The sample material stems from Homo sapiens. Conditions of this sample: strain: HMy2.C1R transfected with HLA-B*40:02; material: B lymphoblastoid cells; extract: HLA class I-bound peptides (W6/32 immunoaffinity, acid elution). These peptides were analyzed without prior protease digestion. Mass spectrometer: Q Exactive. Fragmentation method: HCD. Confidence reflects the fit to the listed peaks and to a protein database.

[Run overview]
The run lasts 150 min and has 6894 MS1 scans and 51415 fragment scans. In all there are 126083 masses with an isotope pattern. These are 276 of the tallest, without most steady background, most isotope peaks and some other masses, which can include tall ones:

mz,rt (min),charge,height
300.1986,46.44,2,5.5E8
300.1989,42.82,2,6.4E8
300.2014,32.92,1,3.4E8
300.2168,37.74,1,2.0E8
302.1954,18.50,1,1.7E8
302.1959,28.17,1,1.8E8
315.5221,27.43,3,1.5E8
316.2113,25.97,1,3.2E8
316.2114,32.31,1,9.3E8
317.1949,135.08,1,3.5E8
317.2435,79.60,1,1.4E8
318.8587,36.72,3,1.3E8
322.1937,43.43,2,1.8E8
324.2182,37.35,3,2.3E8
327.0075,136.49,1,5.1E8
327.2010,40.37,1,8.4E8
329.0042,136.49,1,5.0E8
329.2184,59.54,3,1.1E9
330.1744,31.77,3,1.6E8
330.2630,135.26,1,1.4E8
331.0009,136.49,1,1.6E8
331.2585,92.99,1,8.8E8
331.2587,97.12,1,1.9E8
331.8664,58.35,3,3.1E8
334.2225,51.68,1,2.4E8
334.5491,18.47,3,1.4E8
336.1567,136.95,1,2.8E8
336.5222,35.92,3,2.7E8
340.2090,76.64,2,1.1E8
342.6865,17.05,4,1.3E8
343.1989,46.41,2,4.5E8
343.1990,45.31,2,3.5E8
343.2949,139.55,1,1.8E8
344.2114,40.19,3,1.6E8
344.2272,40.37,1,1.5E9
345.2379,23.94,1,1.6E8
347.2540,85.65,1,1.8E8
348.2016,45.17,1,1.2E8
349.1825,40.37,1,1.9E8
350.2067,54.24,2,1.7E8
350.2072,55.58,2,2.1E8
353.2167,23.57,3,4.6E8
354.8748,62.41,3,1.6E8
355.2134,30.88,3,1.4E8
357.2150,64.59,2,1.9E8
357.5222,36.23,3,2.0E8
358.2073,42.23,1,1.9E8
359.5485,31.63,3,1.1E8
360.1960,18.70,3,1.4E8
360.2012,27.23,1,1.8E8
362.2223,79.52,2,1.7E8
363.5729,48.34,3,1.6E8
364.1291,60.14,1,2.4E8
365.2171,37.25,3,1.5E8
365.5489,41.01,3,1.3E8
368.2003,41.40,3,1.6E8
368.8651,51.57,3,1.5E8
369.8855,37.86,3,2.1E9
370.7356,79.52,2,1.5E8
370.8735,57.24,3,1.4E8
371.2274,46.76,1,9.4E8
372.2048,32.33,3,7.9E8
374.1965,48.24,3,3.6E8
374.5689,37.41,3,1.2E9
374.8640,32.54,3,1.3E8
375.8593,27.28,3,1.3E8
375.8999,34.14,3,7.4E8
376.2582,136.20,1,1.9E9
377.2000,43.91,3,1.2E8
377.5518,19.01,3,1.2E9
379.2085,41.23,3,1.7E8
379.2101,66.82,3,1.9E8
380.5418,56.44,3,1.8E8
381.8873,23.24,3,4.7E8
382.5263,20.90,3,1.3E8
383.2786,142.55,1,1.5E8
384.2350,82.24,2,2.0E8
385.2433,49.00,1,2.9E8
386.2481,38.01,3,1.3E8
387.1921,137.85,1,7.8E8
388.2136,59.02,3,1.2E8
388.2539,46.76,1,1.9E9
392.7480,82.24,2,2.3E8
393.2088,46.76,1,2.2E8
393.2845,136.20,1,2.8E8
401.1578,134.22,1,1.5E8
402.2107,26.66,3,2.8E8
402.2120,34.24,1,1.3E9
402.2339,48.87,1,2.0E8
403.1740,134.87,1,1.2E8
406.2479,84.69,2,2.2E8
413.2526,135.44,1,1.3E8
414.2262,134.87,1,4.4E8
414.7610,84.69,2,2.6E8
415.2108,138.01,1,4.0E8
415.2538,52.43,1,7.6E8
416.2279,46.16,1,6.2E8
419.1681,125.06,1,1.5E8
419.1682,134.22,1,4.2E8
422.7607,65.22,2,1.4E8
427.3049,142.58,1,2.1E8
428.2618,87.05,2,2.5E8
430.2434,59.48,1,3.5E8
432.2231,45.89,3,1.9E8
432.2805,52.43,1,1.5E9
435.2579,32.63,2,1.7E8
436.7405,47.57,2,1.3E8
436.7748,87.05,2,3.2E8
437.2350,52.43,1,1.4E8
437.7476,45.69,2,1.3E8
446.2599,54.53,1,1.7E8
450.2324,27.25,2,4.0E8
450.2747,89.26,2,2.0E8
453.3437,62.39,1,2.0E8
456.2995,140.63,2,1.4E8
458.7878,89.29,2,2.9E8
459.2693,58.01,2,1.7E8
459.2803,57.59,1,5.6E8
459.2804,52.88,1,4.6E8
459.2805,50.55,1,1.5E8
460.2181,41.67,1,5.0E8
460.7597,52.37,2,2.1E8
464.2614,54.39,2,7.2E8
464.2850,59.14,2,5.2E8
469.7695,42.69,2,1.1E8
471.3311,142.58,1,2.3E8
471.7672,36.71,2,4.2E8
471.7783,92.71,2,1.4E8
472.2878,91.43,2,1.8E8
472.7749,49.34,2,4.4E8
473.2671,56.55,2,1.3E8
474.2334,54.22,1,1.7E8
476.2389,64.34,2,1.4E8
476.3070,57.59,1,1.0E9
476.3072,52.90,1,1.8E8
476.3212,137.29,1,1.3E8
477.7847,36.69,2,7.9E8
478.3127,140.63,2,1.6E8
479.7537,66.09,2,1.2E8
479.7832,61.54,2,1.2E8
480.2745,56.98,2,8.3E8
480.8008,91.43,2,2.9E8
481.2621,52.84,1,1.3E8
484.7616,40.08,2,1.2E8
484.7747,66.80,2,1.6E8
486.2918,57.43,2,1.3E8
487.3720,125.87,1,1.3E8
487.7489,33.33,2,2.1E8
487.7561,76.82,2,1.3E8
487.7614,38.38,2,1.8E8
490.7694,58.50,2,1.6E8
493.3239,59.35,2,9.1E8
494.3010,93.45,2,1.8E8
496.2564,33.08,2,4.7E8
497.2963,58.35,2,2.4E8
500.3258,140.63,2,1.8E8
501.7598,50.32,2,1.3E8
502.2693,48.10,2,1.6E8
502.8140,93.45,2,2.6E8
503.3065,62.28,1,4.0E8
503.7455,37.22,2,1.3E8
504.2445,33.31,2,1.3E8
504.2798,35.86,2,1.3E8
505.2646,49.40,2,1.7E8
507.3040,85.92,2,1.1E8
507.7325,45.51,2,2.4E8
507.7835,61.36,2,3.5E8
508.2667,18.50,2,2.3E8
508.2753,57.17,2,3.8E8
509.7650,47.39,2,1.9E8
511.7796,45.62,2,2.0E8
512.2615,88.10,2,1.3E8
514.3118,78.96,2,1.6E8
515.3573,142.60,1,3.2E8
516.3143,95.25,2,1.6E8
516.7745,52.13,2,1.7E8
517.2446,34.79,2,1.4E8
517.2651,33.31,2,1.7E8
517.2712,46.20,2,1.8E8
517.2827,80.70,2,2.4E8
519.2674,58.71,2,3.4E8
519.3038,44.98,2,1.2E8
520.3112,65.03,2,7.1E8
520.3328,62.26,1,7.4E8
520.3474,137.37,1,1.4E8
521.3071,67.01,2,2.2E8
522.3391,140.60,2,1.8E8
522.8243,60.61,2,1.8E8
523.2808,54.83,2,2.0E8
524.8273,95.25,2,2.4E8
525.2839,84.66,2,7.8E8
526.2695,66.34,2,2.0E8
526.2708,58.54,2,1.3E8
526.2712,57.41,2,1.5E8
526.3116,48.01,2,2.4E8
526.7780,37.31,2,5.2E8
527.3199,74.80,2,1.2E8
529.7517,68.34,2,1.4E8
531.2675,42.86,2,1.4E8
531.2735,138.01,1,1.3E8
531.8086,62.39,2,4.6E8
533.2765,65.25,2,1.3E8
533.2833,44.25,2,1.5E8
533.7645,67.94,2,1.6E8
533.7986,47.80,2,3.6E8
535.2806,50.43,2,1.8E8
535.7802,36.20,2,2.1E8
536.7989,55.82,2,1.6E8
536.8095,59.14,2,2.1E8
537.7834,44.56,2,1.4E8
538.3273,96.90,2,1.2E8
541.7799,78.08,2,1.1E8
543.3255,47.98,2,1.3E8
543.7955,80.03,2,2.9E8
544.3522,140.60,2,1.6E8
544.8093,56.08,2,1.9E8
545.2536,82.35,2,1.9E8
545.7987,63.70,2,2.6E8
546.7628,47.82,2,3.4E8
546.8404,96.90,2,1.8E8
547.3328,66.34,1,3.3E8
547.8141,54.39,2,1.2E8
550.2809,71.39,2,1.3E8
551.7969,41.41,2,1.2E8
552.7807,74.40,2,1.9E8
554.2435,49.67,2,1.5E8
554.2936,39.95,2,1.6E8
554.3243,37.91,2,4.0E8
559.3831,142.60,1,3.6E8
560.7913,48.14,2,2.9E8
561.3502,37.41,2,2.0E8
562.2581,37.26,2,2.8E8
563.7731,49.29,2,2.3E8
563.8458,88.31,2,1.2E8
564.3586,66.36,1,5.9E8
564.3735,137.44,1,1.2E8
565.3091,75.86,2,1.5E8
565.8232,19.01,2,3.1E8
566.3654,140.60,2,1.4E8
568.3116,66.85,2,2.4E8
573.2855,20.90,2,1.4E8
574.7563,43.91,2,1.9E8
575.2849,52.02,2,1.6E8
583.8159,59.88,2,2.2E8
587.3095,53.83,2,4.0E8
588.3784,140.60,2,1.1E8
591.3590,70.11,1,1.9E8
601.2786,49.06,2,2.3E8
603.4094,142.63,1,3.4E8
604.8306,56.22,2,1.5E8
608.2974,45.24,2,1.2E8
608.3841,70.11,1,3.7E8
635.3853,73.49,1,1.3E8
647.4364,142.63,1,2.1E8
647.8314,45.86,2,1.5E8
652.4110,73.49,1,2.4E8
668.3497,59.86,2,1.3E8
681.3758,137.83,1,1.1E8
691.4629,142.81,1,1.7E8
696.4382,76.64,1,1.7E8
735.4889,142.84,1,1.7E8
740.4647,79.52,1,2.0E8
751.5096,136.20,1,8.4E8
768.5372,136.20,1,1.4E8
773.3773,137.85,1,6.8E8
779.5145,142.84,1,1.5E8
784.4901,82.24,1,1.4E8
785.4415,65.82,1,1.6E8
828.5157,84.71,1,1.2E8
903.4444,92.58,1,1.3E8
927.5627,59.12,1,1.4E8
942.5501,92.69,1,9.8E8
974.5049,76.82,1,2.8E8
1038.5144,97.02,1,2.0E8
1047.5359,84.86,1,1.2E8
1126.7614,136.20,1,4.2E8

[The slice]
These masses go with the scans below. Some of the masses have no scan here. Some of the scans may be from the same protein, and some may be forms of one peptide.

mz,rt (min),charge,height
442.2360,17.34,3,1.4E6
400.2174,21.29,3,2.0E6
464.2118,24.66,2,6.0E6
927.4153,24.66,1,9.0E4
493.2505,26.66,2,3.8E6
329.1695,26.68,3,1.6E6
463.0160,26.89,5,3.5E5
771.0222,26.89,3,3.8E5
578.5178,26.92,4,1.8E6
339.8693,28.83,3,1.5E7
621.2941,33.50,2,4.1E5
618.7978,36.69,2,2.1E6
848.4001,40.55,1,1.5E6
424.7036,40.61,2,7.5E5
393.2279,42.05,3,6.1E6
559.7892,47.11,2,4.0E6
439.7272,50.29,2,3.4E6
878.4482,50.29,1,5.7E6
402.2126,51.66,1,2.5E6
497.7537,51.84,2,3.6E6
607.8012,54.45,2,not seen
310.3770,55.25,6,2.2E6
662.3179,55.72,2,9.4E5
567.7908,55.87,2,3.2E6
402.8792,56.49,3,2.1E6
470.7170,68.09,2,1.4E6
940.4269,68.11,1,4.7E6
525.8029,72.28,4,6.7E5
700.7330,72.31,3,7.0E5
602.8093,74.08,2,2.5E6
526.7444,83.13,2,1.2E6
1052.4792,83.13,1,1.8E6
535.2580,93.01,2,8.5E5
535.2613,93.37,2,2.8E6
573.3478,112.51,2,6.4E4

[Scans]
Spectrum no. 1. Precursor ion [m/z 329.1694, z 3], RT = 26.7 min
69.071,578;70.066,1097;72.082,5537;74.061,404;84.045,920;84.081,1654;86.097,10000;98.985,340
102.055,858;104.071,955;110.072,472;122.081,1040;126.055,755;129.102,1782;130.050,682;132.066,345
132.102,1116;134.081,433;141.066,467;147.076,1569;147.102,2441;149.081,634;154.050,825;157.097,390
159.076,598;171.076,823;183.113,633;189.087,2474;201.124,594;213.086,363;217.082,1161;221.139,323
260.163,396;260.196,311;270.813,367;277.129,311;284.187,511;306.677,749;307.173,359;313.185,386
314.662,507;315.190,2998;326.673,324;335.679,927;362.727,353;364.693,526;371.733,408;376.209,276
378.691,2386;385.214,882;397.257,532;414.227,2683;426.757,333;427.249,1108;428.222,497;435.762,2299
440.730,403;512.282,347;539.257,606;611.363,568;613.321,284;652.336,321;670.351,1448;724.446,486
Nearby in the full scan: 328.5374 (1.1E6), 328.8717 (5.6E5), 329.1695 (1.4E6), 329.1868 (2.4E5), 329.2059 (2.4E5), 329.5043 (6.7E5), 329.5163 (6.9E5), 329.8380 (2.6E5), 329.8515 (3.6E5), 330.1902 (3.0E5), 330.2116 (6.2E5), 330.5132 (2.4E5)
Interpreted peaks: 72.082 -> immonium V; 74.061 -> immonium T; 84.045 -> immonium E-H2O; 84.081 -> immonium K-NH3; 86.097 -> immonium L/I; 102.055 -> immonium E; 110.072 -> immonium H; 129.102 -> int VG-CO; 132.102 -> y1; 141.066 -> int GT-H2O; 157.097 -> int VG; 159.076 -> int GT; 189.087 -> a2; 217.082 -> b2; 260.196 -> y2; 326.673 -> y6-H2O 2+; 335.679 -> y6 2+; 376.209 -> y7-H2O 2+; 385.214 -> y7 2+; 397.257 -> y3; 440.730 -> y8-H2O 2+; 512.282 -> y4; 652.336 -> y6-H2O; 670.351 -> y6
Proposed peptide: SEVGTDHKL
Assignment confidence: near certain
Protein: Protein TASOR (TASOR, Q9UK61)

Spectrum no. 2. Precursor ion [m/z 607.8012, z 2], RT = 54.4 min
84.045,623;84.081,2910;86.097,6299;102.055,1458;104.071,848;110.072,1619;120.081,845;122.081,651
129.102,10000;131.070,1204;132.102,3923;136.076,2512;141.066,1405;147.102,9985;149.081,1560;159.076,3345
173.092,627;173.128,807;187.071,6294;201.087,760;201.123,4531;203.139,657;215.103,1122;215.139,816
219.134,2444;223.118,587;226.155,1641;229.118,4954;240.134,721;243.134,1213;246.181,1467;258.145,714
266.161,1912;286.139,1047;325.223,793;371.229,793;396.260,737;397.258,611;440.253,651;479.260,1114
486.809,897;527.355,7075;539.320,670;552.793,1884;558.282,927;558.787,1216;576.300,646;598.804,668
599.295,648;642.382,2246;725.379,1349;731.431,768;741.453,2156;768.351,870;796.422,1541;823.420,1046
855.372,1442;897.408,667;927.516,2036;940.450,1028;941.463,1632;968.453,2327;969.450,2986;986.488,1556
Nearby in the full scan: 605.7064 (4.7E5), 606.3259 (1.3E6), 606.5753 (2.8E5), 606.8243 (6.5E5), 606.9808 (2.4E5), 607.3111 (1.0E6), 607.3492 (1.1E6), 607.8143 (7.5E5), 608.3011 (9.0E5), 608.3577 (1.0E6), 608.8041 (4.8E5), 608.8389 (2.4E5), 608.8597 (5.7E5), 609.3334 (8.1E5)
Interpreted peaks: 84.045 -> immonium E-H2O; 84.081 -> immonium K-NH3; 86.097 -> immonium L/I; 102.055 -> immonium E; 132.102 -> y1; 136.076 -> immonium Y; 201.123 -> a2; 219.134 -> y2; 229.118 -> b2; 599.295 -> precursor-NH3 2+; 823.420 -> y7; 897.408 -> b7; 986.488 -> y8
Proposed peptide: VEYTEKM[+15.9949]VSI
Assignment confidence: near certain
Protein: Ribosomal RNA small subunit methyltransferase NEP1 (EMG1, Q92979)

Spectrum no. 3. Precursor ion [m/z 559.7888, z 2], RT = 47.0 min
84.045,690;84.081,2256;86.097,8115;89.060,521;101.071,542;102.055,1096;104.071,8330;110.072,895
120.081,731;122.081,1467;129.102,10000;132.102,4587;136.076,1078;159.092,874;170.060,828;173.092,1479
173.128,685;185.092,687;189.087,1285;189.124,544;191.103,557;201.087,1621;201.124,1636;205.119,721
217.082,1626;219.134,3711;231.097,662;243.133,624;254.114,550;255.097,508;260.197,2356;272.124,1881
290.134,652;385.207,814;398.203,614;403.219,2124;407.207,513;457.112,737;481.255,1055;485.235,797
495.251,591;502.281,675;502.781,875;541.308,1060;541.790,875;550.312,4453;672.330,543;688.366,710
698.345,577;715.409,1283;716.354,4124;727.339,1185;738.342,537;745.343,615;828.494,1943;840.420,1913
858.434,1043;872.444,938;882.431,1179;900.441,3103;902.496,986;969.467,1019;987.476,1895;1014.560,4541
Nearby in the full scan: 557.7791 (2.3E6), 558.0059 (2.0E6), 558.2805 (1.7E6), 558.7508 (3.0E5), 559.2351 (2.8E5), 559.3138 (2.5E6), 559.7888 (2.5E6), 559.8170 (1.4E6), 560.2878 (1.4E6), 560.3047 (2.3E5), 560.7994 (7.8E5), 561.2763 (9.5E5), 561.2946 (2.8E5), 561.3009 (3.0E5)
Interpreted peaks: 84.045 -> immonium E-H2O; 86.097 -> immonium L/I; 102.055 -> immonium E; 132.102 -> y1; 189.087 -> a2; 201.124 -> y2-H2O; 217.082 -> b2; 219.134 -> y2; 254.114 -> int PSS-H2O; 272.124 -> int PSS; 385.207 -> y4-H2O; 398.203 -> b7-H2O 2+; 403.219 -> y4; 407.207 -> b7 2+; 485.235 -> b9-H2O 2+; 688.366 -> a6; 698.345 -> b6-H2O; 716.354 -> b6; 872.444 -> a8; 882.431 -> b8-H2O; 900.441 -> b8; 902.496 -> y8; 969.467 -> b9-H2O; 987.476 -> b9
Proposed peptide: SELRETPSSL
Assignment confidence: near certain
Protein: PAS domain-containing serine/threonine-protein kinase (PASK, Q96RG2)

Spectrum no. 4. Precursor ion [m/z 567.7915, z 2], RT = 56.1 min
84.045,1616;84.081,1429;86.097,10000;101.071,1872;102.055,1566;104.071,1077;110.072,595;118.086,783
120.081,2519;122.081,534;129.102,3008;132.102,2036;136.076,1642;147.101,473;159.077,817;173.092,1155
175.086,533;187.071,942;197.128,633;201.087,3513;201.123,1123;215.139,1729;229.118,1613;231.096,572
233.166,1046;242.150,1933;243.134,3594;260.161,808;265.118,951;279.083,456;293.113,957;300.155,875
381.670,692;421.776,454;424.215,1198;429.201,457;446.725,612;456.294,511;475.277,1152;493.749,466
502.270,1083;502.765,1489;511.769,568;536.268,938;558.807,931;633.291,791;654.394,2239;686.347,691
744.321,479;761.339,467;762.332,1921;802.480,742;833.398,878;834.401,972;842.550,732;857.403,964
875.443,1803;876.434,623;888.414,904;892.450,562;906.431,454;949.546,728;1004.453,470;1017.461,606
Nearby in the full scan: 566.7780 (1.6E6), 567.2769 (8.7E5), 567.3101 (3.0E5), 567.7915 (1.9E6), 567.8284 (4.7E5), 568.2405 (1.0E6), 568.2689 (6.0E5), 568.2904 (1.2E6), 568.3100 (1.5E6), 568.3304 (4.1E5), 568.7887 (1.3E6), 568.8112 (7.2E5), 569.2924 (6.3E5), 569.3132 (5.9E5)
Interpreted peaks: 84.045 -> immonium E-H2O; 84.081 -> immonium K-NH3; 86.097 -> immonium L/I; 101.071 -> immonium Q; 102.055 -> immonium E; 132.102 -> y1; 215.139 -> a2; 242.150 -> y2-H2O; 243.134 -> b2; 260.161 -> y2; 381.670 -> b6 2+; 446.725 -> y7 2+; 744.321 -> b6-H2O; 762.332 -> b6; 857.403 -> b7-H2O; 892.450 -> y7; 1004.453 -> y8-NH3
Proposed peptide: LEKM[+15.9949]EDIQL
Assignment confidence: very likely
Protein: DmX-like protein 2 (DMXL2, Q8TDJ6)

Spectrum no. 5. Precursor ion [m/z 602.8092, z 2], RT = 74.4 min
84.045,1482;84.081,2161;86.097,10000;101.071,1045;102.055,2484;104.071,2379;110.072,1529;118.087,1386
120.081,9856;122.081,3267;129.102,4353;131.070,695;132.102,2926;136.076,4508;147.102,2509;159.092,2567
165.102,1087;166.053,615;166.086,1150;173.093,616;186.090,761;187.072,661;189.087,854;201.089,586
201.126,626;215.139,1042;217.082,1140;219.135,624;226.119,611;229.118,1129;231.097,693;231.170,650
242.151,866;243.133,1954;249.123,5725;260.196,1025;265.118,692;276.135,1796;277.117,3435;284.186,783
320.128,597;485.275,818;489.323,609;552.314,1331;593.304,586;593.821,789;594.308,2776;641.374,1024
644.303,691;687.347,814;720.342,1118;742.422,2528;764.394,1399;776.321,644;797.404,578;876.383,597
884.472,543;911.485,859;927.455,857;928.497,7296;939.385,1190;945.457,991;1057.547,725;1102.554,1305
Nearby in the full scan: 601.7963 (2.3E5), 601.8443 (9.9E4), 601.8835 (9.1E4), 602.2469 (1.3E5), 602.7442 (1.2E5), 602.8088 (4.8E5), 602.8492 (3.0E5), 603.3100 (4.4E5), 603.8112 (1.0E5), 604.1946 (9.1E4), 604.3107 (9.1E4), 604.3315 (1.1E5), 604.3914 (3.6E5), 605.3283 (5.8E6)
Interpreted peaks: 84.045 -> immonium E-H2O; 86.097 -> immonium L/I; 101.071 -> immonium Q; 102.055 -> immonium E; 120.081 -> immonium F; 132.102 -> y1; 159.092 -> immonium W; 226.119 -> int PQ; 242.151 -> y2-H2O; 243.133 -> y2-NH3; 249.123 -> a2; 277.117 -> b2; 485.275 -> y4; 641.374 -> y5; 720.342 -> b5; 742.422 -> y6; 911.485 -> y7-NH3; 927.455 -> b7-H2O; 928.497 -> y7; 945.457 -> b7; 1057.547 -> y8
Proposed peptide: FEWTRPQQL
Assignment confidence: near certain
Protein: DmX-like protein 2 (DMXL2, Q8TDJ6)

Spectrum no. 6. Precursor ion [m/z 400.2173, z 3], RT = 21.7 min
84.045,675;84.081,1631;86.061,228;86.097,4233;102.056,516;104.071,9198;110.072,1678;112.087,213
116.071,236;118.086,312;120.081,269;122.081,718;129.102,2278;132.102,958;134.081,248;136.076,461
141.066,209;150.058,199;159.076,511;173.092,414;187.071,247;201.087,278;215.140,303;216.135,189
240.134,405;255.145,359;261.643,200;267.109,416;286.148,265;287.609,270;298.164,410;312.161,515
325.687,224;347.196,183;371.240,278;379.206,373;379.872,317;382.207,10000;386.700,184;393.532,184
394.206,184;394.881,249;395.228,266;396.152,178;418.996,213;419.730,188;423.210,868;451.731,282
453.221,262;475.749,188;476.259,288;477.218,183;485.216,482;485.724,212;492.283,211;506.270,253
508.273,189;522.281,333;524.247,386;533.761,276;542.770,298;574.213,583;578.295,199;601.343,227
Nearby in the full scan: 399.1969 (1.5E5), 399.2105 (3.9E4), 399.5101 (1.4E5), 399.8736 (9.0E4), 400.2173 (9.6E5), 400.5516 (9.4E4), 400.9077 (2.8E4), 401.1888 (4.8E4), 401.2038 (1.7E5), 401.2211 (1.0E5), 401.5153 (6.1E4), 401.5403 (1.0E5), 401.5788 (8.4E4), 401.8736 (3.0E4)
Interpreted peaks: 84.045 -> immonium E-H2O; 84.081 -> immonium K-NH3; 102.056 -> immonium E; 110.072 -> immonium H; 112.087 -> immonium R-NH3; 150.058 -> y1; 261.643 -> b4 2+; 286.148 -> b2; 382.207 -> b7 2+; 394.206 -> precursor-H2O 3+; 423.210 -> b3; 522.281 -> b4; 578.295 -> y6
Proposed peptide: REHVVAASKAM
Assignment confidence: very likely
Protein: Eukaryotic translation initiation factor 3 subunit C-like protein (EIF3CL, B5ME19) (or a close relative)

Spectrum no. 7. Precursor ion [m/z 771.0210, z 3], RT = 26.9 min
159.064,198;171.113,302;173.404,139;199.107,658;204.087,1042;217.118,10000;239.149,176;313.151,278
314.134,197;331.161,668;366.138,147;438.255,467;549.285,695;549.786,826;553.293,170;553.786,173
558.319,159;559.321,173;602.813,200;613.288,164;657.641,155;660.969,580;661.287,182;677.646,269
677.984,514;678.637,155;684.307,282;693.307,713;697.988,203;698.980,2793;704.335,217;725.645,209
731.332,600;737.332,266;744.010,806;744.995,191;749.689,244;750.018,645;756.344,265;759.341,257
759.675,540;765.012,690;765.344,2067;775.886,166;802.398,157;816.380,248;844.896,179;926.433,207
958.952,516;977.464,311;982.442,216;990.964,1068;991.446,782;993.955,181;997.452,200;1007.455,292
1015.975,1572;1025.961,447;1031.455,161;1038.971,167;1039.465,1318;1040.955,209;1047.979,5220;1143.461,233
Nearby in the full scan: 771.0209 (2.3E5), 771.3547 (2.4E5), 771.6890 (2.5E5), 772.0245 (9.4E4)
Interpreted peaks: 171.113 -> a2; 199.107 -> b2; 217.118 -> y2; 313.151 -> y3-H2O; 314.134 -> y3-NH3; 331.161 -> y3; 553.293 -> b9 2+; 613.288 -> b5; 749.689 -> precursor-CH4SO 3+; 750.018 -> precursor-CH4SO 3+ 13C; 765.012 -> precursor-H2O 3+; 765.344 -> precursor-NH3 3+; 816.380 -> b13 2+; 844.896 -> b14 2+; 926.433 -> b15 2+; 977.464 -> b8; 982.442 -> b16-NH3 2+; 990.964 -> b16 2+; 1038.971 -> b17-H2O 2+; 1039.465 -> b17-NH3 2+; 1047.979 -> b17 2+
Proposed peptide: TPEERHLNKM[+15.9949]QNHGYENPT
Assignment confidence: near certain
Protein: Amyloid beta precursor like protein 2 (APLP2, Q06481)

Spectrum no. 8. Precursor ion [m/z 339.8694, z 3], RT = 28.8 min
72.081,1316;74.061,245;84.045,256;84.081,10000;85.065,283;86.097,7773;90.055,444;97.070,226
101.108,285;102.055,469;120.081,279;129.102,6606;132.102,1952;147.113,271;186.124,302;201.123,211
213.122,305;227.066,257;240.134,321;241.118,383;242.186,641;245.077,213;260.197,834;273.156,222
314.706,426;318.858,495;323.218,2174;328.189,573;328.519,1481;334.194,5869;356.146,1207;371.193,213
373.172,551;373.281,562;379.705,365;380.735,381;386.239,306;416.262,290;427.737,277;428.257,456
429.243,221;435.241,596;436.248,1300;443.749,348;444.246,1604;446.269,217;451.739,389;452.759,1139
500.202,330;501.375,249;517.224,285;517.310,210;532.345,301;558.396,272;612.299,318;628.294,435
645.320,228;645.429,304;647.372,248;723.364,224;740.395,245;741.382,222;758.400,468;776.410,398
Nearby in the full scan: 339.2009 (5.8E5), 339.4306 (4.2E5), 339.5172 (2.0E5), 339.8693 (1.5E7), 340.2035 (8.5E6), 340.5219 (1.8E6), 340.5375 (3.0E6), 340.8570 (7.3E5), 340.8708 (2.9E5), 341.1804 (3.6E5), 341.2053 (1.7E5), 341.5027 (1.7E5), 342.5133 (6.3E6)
Interpreted peaks: 84.045 -> immonium E-H2O; 84.081 -> immonium K-NH3; 86.097 -> immonium L/I; 101.108 -> a1; 102.055 -> immonium E; 132.102 -> y1; 186.124 -> int GK; 227.066 -> int ED-H2O; 240.134 -> b2-H2O; 241.118 -> b2-NH3; 242.186 -> y2-H2O; 245.077 -> int ED; 260.197 -> y2; 273.156 -> int SGK; 314.706 -> y6-NH3 2+; 323.218 -> y6 2+; 334.194 -> precursor-NH3 3+; 356.146 -> b3-NH3; 371.193 -> b7-NH3 2+; 373.172 -> b3; 373.281 -> y3; 379.705 -> b7 2+; 380.735 -> y7 2+; 386.239 -> int SGKI; 435.241 -> b8-NH3 2+; 436.248 -> y8-H2O 2+; 443.749 -> b8 2+; 500.202 -> b5-NH3; 501.375 -> y4; 517.224 -> b5; 558.396 -> y5; 628.294 -> b6-NH3; 645.320 -> b6; 645.429 -> y6; 740.395 -> b7-H2O; 741.382 -> b7-NH3; 758.400 -> b7
Proposed peptide: KEDSGKIKL
Assignment confidence: near certain
Protein: Zinc finger protein AEBP2 (AEBP2, Q6ZN18)

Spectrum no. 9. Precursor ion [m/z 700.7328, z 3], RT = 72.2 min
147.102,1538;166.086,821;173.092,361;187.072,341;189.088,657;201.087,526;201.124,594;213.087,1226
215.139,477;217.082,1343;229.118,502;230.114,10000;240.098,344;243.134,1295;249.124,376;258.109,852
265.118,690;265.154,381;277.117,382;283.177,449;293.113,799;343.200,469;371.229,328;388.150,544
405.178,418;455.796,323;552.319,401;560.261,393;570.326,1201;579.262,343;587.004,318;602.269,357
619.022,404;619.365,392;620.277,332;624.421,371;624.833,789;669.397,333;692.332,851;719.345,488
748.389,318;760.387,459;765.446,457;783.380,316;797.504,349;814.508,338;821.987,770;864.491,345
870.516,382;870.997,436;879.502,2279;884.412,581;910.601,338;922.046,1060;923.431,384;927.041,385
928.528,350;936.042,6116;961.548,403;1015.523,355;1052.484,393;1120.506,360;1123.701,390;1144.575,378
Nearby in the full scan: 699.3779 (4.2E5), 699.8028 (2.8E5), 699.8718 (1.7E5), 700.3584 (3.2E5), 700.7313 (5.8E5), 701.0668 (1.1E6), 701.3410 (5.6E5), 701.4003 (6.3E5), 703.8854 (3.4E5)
Interpreted peaks: 201.124 -> int DI-CO; 213.087 -> y2-NH3; 229.118 -> int DI; 230.114 -> y2; 343.200 -> y3; 455.796 -> b8 2+; 669.397 -> b6; 765.446 -> b14 2+; 797.504 -> b7; 821.987 -> b15 2+; 870.997 -> b16-NH3 2+; 879.502 -> b16 2+; 910.601 -> b8; 927.041 -> b17-H2O 2+; 936.042 -> b17 2+; 1123.701 -> b11
Proposed peptide: VSRVLNKLGGVKYDIDLPN
Assignment confidence: very likely
Protein: Copper transport protein ATOX1 (ATOX1, O00244)

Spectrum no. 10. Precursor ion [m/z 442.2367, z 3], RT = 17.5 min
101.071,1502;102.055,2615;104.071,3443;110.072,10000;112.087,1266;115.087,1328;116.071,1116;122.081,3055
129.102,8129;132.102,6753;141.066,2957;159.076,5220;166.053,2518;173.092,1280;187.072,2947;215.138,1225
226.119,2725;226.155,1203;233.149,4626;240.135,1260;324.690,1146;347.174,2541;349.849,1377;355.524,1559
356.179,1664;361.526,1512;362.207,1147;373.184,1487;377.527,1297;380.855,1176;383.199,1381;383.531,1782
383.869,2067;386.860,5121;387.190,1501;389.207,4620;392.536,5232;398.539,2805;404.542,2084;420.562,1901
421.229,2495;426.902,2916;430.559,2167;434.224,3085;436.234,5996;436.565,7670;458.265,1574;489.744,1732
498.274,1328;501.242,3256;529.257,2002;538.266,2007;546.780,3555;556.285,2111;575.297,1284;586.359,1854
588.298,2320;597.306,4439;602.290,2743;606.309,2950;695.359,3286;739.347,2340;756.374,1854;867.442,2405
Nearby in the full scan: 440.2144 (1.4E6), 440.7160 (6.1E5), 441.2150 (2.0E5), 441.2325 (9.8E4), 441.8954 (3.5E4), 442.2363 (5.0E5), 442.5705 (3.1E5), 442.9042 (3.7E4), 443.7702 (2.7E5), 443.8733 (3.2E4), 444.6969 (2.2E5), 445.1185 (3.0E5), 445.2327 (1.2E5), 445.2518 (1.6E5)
Interpreted peaks: 101.071 -> immonium Q; 102.055 -> immonium E; 110.072 -> immonium H; 112.087 -> immonium R-NH3; 132.102 -> y1; 215.138 -> y2-H2O; 233.149 -> y2; 373.184 -> b3; 434.224 -> b7 2+; 436.234 -> precursor-H2O 3+; 436.565 -> precursor-NH3 3+; 458.265 -> y4; 501.242 -> b4; 538.266 -> b9-NH3 2+; 546.780 -> b9 2+; 586.359 -> y5; 588.298 -> b10-H2O 2+; 597.306 -> b10 2+; 602.290 -> b5; 739.347 -> b6; 867.442 -> b7
Proposed peptide: RESQTHKPQTL
Assignment confidence: near certain
Protein: Zinc finger SWIM domain-containing protein 8 (ZSWIM8, A7E2V4)

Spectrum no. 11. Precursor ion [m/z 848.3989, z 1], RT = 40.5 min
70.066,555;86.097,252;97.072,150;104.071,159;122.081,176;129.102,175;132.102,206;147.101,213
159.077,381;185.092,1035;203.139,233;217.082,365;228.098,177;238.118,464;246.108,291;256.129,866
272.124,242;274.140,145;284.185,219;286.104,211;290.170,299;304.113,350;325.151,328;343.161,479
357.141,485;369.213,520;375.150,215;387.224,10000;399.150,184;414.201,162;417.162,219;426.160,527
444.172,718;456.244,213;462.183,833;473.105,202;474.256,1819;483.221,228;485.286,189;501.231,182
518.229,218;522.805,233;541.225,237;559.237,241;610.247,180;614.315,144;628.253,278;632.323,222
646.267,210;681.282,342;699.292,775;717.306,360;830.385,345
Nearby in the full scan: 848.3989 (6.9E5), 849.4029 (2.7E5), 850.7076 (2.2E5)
Interpreted peaks: 70.066 -> immonium P; 86.097 -> immonium L/I; 132.102 -> y1; 159.077 -> int SA; 185.092 -> int SP; 203.139 -> y2; 217.082 -> b2; 228.098 -> int SAS-H2O; 238.118 -> int ASP-H2O; 246.108 -> int SAS; 256.129 -> int ASP; 272.124 -> int SPS; 290.170 -> y3; 304.113 -> b3; 343.161 -> int SASP; 357.141 -> b4-H2O; 369.213 -> y4-H2O; 375.150 -> b4; 387.224 -> y4; 444.172 -> b5-H2O; 456.244 -> y5-H2O; 462.183 -> b5; 474.256 -> y5; 541.225 -> b6-H2O; 559.237 -> b6; 614.315 -> y7-H2O; 628.253 -> b7-H2O; 632.323 -> y7; 646.267 -> b7; 699.292 -> b8-H2O; 717.306 -> b8; 830.385 -> precursor-H2O
Proposed peptide: SESASPSAL
Assignment confidence: near certain
Protein: RAF proto-oncogene serine/threonine-protein kinase (RAF1, P04049)

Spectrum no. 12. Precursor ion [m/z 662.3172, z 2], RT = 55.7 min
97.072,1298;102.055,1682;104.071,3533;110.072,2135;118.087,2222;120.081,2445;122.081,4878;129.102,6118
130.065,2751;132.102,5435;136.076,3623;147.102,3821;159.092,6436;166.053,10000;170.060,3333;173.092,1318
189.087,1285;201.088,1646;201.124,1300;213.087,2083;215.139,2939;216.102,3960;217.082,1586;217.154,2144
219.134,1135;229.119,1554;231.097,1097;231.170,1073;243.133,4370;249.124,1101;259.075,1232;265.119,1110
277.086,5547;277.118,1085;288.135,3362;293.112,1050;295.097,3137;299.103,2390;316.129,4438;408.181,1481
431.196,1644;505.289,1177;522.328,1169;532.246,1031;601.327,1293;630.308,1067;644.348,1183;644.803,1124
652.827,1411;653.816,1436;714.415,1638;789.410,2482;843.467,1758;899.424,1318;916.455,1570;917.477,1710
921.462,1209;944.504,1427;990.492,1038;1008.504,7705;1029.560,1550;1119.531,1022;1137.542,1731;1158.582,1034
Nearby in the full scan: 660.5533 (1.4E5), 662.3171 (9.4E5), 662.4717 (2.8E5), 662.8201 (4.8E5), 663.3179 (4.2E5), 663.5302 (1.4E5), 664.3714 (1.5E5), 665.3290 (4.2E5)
Interpreted peaks: 102.055 -> immonium E; 159.092 -> immonium W; 166.053 -> y1; 231.097 -> y2-CH4SO; 277.086 -> y2-H2O; 288.135 -> a2; 295.097 -> y2; 316.129 -> b2; 408.181 -> y3; 899.424 -> b8-NH3; 916.455 -> b8; 921.462 -> y8; 944.504 -> y9-CH4SO; 990.492 -> y9-H2O; 1008.504 -> y9; 1119.531 -> y10-H2O; 1137.542 -> y10; 1158.582 -> b10
Proposed peptide: WESSNKALLEM[+15.9949]
Assignment confidence: near certain
Protein: Alpha-taxilin (TXLNA, P40222)

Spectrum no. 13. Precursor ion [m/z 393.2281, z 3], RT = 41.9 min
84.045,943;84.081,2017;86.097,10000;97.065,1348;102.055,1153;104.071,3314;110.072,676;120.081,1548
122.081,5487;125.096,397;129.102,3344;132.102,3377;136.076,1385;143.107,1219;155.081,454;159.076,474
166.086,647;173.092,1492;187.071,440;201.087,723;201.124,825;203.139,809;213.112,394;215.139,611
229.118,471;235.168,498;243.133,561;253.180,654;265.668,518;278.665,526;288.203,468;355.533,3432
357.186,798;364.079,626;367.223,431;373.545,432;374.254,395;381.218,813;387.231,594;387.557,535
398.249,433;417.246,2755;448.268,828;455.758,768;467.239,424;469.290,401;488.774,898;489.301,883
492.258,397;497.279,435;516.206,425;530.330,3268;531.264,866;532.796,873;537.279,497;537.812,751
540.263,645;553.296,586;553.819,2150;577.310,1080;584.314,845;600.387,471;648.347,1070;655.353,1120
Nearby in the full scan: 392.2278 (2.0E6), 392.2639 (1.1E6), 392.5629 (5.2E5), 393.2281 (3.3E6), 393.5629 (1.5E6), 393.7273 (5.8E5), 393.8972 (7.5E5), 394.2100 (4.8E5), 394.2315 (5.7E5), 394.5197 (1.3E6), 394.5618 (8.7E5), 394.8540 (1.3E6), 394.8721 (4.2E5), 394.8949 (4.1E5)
Interpreted peaks: 84.045 -> immonium E-H2O; 84.081 -> immonium K-NH3; 86.097 -> immonium L/I; 102.055 -> immonium E; 132.102 -> y1; 136.076 -> immonium Y; 173.092 -> a2; 201.087 -> b2; 265.668 -> y4 2+; 288.203 -> y2; 357.186 -> b3; 381.218 -> b6 2+; 417.246 -> y3; 448.268 -> int RYK; 489.301 -> y7 2+; 530.330 -> y4; 553.819 -> y8 2+; 577.310 -> int ERYK; 648.347 -> b5
Proposed peptide: AERYKLERL
Assignment confidence: near certain
Protein: Flotillin-1 (FLOT1, O75955)

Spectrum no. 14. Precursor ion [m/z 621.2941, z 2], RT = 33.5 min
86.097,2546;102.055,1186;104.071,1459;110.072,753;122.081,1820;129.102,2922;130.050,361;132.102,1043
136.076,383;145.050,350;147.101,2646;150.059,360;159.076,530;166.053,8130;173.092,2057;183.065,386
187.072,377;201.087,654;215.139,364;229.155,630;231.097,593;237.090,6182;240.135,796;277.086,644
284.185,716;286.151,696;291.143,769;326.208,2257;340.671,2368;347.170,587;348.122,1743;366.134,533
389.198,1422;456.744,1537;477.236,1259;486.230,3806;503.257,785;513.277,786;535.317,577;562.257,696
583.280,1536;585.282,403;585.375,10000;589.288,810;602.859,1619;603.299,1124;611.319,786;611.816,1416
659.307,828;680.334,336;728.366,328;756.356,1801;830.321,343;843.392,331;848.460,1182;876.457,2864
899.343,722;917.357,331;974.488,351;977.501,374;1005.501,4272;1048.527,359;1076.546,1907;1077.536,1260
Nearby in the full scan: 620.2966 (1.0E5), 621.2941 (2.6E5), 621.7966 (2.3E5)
Interpreted peaks: 102.055 -> immonium E; 166.053 -> y1; 173.092 -> y2-CH4SO; 201.087 -> int EA; 237.090 -> y2; 286.151 -> b2; 340.671 -> b6 2+; 348.122 -> y3-H2O; 366.134 -> y3; 389.198 -> b7 2+; 486.230 -> b4; 503.257 -> b9 2+; 562.257 -> y5; 583.280 -> b5; 659.307 -> y6; 680.334 -> b6; 756.356 -> y7; 848.460 -> a8; 876.457 -> b8; 977.501 -> a9; 1005.501 -> b9; 1076.546 -> b10
Proposed peptide: REAEPPPVEAM[+15.9949]
Assignment confidence: near certain
Protein: Taperin (TPRN, Q4KMQ1)

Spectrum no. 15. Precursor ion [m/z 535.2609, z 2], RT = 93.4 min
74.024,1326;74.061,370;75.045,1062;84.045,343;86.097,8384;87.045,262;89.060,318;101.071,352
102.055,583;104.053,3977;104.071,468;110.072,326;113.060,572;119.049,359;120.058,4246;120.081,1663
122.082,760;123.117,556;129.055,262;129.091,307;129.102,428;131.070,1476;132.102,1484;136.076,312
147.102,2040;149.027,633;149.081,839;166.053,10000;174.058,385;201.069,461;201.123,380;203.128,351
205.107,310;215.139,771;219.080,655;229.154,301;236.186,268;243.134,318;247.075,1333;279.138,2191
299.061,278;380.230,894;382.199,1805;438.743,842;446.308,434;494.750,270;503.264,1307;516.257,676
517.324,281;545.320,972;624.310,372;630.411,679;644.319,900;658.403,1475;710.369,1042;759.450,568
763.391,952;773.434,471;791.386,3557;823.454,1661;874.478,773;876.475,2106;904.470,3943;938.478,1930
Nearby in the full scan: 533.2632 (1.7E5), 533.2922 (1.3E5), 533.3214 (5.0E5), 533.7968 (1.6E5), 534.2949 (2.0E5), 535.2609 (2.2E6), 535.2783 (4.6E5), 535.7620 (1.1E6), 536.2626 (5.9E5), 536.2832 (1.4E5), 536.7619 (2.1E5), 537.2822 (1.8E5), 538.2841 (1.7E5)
Interpreted peaks: 84.045 -> immonium Q-NH3; 86.097 -> immonium L/I; 101.071 -> immonium Q; 102.055 -> y1-CH4SO; 104.053 -> immonium M; 120.081 -> immonium F; 166.053 -> y1; 215.139 -> y2-CH4SO; 219.080 -> a2; 247.075 -> b2; 279.138 -> y2; 503.264 -> precursor-CH4SO 2+; 516.257 -> b4; 545.320 -> int LRQF; 644.319 -> b5; 710.369 -> y5; 759.450 -> y6-CH4SO; 763.391 -> a6; 791.386 -> b6; 823.454 -> y6; 874.478 -> y7-CH4SO; 876.475 -> a7; 904.470 -> b7; 938.478 -> y7
Proposed peptide: MDLRQFLM[+15.9949]
Assignment confidence: near certain
Protein: Calumenin (CALU, O43852)

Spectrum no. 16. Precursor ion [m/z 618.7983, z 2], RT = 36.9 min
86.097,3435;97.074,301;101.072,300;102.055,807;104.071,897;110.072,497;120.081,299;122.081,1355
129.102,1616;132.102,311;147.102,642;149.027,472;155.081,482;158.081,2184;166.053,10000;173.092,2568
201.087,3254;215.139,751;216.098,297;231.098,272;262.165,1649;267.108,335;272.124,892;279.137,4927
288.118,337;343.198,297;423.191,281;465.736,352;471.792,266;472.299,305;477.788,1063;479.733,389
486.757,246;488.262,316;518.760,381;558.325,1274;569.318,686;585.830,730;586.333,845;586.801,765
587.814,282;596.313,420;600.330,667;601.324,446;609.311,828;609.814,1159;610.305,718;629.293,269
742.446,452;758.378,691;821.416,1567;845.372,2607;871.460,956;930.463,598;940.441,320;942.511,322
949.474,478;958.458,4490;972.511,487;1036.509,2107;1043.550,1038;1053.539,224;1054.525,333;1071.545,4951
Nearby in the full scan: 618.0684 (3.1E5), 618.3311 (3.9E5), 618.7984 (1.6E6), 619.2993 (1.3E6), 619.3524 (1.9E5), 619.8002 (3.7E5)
Interpreted peaks: 86.097 -> immonium L/I; 101.072 -> immonium Q; 102.055 -> immonium E; 166.053 -> y1; 173.092 -> a2; 201.087 -> b2; 215.139 -> y2-CH4SO; 216.098 -> int SQ; 279.137 -> y2; 288.118 -> b3; 423.191 -> b8 2+; 479.733 -> b9 2+; 486.757 -> y9-CH4SO 2+; 518.760 -> y9 2+; 586.801 -> precursor-CH4SO 2+; 629.293 -> b6; 821.416 -> y7; 845.372 -> b8; 930.463 -> a9; 940.441 -> b9-H2O; 949.474 -> y8; 958.458 -> b9; 972.511 -> y9-CH4SO; 1036.509 -> y9; 1043.550 -> a10; 1053.539 -> b10-H2O; 1054.525 -> b10-NH3; 1071.545 -> b10
Proposed peptide: AESQGRSEILM[+15.9949]
Assignment confidence: near certain
Protein: HEAT repeat-containing protein 5B (HEATR5B, Q9P2D3)

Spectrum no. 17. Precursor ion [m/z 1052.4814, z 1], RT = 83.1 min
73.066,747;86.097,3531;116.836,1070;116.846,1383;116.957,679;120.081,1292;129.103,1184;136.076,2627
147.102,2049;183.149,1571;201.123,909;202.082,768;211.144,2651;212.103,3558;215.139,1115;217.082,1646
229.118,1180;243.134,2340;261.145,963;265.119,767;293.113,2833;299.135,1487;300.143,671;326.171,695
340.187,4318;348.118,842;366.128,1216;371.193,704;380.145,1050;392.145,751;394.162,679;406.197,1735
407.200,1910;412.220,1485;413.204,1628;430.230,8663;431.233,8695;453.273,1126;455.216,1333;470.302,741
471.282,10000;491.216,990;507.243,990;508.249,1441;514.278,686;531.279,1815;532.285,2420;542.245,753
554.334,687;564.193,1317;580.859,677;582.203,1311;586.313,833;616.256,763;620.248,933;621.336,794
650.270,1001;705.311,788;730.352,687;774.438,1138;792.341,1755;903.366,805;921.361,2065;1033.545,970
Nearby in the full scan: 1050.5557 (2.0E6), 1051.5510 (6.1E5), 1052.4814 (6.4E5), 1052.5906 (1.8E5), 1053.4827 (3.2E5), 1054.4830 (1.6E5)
Interpreted peaks: 86.097 -> immonium L/I; 136.076 -> immonium Y; 217.082 -> b2; 243.134 -> y2-H2O; 261.145 -> y2; 326.171 -> int DPL; 340.187 -> int PLE; 348.118 -> int YSD-H2O; 366.128 -> int YSD; 380.145 -> b3; 413.204 -> int SDPL; 453.273 -> y4-H2O; 455.216 -> int DPLE; 471.282 -> y4; 564.193 -> b5-H2O; 582.203 -> b5; 586.313 -> y5; 792.341 -> b7; 903.366 -> b8-H2O
Proposed peptide: SEYSDPLEL
Assignment confidence: near certain
Protein: Leukocyte immunoglobulin-like receptor subfamily A member 2 (LILRA2, Q8N149)

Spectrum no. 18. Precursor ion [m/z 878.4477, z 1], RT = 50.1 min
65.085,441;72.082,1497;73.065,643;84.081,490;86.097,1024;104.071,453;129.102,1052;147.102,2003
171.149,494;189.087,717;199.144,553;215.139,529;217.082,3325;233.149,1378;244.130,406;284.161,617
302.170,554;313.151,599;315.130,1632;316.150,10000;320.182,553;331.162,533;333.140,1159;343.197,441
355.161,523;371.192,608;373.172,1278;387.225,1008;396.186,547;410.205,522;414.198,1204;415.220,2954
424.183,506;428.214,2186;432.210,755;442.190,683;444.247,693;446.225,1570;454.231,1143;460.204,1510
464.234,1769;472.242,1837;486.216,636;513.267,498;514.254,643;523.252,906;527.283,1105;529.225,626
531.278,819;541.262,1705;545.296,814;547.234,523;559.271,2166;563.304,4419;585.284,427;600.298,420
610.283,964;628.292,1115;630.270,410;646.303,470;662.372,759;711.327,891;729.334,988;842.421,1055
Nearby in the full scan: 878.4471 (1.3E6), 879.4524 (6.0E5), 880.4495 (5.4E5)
Interpreted peaks: 72.082 -> immonium V; 86.097 -> immonium L/I; 171.149 -> int VV-CO; 189.087 -> a2; 199.144 -> int VV; 215.139 -> y2-H2O; 217.082 -> b2; 233.149 -> y2; 244.130 -> int VGS; 302.170 -> y3-H2O; 316.150 -> b3; 320.182 -> y3; 331.162 -> int VGSS; 333.140 -> int GSST; 343.197 -> int VVGS; 387.225 -> a4; 415.220 -> b4; 444.247 -> a5; 446.225 -> y5-H2O; 454.231 -> b5-H2O; 464.234 -> y5; 472.242 -> b5; 531.278 -> a6; 541.262 -> b6-H2O; 545.296 -> y6-H2O; 559.271 -> b6; 563.304 -> y6; 628.292 -> b7-H2O; 646.303 -> b7; 662.372 -> y7; 729.334 -> b8-H2O
Proposed peptide: SEVVGSSTL
Assignment confidence: near certain
Protein: Cyclic AMP-responsive element-binding protein 5 (CREB5, Q02930)

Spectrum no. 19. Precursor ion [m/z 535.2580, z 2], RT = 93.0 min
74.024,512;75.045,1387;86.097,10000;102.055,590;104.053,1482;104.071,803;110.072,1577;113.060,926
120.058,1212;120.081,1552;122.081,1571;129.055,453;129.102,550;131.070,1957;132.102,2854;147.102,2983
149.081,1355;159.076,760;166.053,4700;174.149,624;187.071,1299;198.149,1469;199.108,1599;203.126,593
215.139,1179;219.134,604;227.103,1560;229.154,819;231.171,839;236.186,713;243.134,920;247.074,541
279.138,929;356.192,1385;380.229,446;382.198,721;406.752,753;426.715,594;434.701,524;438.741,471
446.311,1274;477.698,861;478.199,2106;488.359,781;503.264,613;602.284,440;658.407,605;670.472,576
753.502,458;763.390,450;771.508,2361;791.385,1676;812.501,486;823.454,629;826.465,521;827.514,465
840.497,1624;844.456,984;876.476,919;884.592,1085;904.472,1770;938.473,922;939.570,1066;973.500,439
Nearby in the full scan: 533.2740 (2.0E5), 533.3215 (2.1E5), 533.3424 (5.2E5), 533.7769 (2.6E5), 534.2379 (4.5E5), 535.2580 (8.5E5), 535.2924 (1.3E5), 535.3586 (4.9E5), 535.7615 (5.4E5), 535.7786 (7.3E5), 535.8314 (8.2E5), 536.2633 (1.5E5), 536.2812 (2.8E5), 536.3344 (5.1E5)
Same precursor as scan 15 and at about the same time. Recurring here: scan 15's b2, b6, b7, y1, y2, y6 and y7.
Interpreted peaks: 86.097 -> immonium L/I; 102.055 -> y1-CH4SO; 104.053 -> immonium M; 120.081 -> immonium F; 166.053 -> y1; 215.139 -> y2-CH4SO; 247.074 -> b2; 279.138 -> y2; 503.264 -> precursor-CH4SO 2+; 763.390 -> a6; 791.385 -> b6; 823.454 -> y6; 876.476 -> a7; 904.472 -> b7; 938.473 -> y7
Proposed peptide: MDLRQFLM[+15.9949]
Assignment confidence: likely
Protein: Calumenin (CALU, O43852), if the peptide is right

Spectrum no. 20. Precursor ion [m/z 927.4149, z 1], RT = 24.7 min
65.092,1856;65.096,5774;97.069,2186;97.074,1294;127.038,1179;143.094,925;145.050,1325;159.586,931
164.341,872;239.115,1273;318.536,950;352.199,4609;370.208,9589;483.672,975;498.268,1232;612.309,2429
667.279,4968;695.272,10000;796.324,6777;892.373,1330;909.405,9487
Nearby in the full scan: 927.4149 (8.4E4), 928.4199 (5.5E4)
Interpreted peaks: 239.115 -> int HT; 352.199 -> y3-H2O; 370.208 -> y3; 498.268 -> y5; 612.309 -> y6; 667.279 -> a7; 695.272 -> b7; 796.324 -> b8; 909.405 -> precursor-H2O
Proposed peptide: GEENGAHTI
Assignment confidence: near certain
Protein: F-box-like/WD repeat-containing protein TBL1XR1 (TBL1XR1, Q9BZK7)

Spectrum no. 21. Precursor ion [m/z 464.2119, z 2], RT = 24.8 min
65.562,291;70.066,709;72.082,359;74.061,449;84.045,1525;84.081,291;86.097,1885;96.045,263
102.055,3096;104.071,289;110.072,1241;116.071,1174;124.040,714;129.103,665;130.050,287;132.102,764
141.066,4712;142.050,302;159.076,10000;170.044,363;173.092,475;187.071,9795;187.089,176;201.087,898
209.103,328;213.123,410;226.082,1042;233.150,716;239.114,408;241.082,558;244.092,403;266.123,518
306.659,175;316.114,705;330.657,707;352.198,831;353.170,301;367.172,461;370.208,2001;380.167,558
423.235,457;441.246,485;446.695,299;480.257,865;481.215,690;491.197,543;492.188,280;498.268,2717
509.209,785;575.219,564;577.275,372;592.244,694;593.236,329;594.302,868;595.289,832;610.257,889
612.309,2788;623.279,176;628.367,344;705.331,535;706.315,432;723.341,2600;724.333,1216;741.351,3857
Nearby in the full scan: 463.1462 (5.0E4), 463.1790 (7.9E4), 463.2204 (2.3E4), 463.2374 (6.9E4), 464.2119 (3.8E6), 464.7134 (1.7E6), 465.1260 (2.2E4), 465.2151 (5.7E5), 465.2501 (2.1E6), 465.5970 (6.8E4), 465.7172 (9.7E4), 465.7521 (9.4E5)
Same neutral mass as scan 20, in a different charge state and at about the same time. The peaks in common include that scan's y3, y5 and y6.
Interpreted peaks: 74.061 -> immonium T; 84.045 -> immonium E-H2O; 86.097 -> immonium L/I; 102.055 -> immonium E; 110.072 -> immonium H; 132.102 -> y1; 159.076 -> a2; 187.071 -> b2; 209.103 -> int AH; 226.082 -> int EN-H2O; 233.150 -> y2; 239.114 -> int HT; 244.092 -> int EN; 266.123 -> int GAH; 306.659 -> y6 2+; 316.114 -> b3; 352.198 -> y3-H2O; 367.172 -> int GAHT; 370.208 -> y3; 380.167 -> int NGAH; 423.235 -> y4-H2O; 441.246 -> y4; 480.257 -> y5-H2O; 498.268 -> y5; 594.302 -> y6-H2O; 595.289 -> y6-NH3; 612.309 -> y6; 723.341 -> y7-H2O; 724.333 -> y7-NH3; 741.351 -> y7
Proposed peptide: GEENGAHTI
Assignment confidence: near certain
Protein: F-box-like/WD repeat-containing protein TBL1XR1 (TBL1XR1, Q9BZK7)

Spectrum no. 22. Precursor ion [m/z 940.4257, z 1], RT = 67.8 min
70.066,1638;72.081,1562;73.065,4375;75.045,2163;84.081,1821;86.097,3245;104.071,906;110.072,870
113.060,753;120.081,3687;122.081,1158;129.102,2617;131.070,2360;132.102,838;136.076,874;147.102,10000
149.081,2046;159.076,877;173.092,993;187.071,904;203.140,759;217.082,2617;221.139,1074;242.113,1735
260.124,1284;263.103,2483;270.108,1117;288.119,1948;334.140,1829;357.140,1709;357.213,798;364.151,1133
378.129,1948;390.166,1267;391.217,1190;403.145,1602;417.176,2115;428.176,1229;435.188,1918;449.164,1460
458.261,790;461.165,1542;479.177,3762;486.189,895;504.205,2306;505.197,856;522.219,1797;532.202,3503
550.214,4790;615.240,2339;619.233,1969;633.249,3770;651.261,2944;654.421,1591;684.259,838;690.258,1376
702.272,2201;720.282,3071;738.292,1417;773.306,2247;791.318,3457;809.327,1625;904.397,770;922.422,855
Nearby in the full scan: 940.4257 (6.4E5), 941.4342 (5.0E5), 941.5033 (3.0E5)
Interpreted peaks: 86.097 -> immonium L/I; 120.081 -> immonium F; 132.102 -> y1; 203.140 -> y2; 242.113 -> int TSA-H2O; 260.124 -> int TSA; 334.140 -> int FGE; 391.217 -> y4; 403.145 -> int GEDT; 417.176 -> b4-H2O; 435.188 -> b4; 449.164 -> int FGED; 522.219 -> a5; 532.202 -> b5-H2O; 550.214 -> b5; 633.249 -> b6-H2O; 651.261 -> b6; 720.282 -> b7-H2O; 738.292 -> b7; 791.318 -> b8-H2O; 809.327 -> b8; 922.422 -> precursor-H2O
Proposed peptide: TFGEDTSAL
Assignment confidence: very likely
Protein: 3',5'-cyclic-AMP phosphodiesterase 4A (PDE4A, P27815)

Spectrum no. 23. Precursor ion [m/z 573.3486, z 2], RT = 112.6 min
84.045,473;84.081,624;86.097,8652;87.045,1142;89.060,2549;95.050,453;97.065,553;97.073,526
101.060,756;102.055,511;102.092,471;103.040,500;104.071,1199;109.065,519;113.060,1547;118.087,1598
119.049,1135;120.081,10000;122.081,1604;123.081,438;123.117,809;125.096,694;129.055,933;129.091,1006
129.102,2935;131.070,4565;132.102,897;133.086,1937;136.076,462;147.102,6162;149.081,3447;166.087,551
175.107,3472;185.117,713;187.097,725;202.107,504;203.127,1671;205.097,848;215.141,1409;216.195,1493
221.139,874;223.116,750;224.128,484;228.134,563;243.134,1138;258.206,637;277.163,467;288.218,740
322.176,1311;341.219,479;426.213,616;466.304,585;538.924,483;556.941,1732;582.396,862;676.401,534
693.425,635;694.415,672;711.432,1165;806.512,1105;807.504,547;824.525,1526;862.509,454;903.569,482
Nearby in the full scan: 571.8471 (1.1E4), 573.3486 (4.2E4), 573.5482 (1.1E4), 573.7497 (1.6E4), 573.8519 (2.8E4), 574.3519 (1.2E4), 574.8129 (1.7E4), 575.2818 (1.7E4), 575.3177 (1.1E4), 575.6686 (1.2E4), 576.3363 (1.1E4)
Interpreted peaks: none made
Proposed peptide: no peptide assigned

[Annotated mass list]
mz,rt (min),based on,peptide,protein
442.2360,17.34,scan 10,RESQTHKPQTL,ZSWIM8
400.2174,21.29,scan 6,REHVVAASKAM,EIF3CL (or a close relative)
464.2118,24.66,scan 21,GEENGAHTI,TBL1XR1
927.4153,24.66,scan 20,GEENGAHTI,TBL1XR1
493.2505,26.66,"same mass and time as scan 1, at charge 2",SEVGTDHKL,TASOR
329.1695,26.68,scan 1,SEVGTDHKL,TASOR
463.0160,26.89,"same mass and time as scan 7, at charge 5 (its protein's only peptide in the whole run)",TPEERHLNKM[+15.9949]QNHGYENPT,APLP2 (rests on one peptide)
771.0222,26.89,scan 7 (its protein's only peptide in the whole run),TPEERHLNKM[+15.9949]QNHGYENPT,APLP2 (rests on one peptide)
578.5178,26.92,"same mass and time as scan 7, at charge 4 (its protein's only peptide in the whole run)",TPEERHLNKM[+15.9949]QNHGYENPT,APLP2 (rests on one peptide)
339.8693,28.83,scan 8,KEDSGKIKL,AEBP2
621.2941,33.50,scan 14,REAEPPPVEAM[+15.9949],TPRN
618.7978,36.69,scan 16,AESQGRSEILM[+15.9949],HEATR5B
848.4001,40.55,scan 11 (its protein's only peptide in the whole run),SESASPSAL,RAF1 (rests on one peptide)
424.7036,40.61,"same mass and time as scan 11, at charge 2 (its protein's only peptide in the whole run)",SESASPSAL,RAF1 (rests on one peptide)
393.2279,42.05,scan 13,AERYKLERL,FLOT1
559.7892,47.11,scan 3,SELRETPSSL,PASK
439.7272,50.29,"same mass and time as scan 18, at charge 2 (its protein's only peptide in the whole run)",SEVVGSSTL,CREB5 (rests on one peptide)
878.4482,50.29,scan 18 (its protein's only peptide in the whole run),SEVVGSSTL,CREB5 (rests on one peptide)
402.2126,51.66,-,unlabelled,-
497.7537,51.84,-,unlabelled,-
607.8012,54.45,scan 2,VEYTEKM[+15.9949]VSI,EMG1
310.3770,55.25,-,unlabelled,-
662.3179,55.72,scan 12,WESSNKALLEM[+15.9949],TXLNA
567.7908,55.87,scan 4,LEKM[+15.9949]EDIQL,DMXL2
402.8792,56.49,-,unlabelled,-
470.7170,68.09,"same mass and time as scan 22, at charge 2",TFGEDTSAL,PDE4A
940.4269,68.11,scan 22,TFGEDTSAL,PDE4A
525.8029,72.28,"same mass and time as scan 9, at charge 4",VSRVLNKLGGVKYDIDLPN,ATOX1
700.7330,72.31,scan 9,VSRVLNKLGGVKYDIDLPN,ATOX1
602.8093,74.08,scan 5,FEWTRPQQL,DMXL2
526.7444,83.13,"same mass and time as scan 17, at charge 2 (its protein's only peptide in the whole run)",SEYSDPLEL,LILRA2 (rests on one peptide)
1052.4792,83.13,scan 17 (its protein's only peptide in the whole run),SEYSDPLEL,LILRA2 (rests on one peptide)
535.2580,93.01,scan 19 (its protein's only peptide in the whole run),MDLRQFLM[+15.9949] (uncertain),"CALU, if the peptide is right (rests on one peptide)"
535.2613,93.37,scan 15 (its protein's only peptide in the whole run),MDLRQFLM[+15.9949],CALU (rests on one peptide)
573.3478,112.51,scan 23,unlabelled,-

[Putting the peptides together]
- Scans 4 and 5: 2 peptides of DmX-like protein 2 (DMXL2, Q8TDJ6). These scans cover residues 1742-1750 and 2790-2798 of its 3036 residues.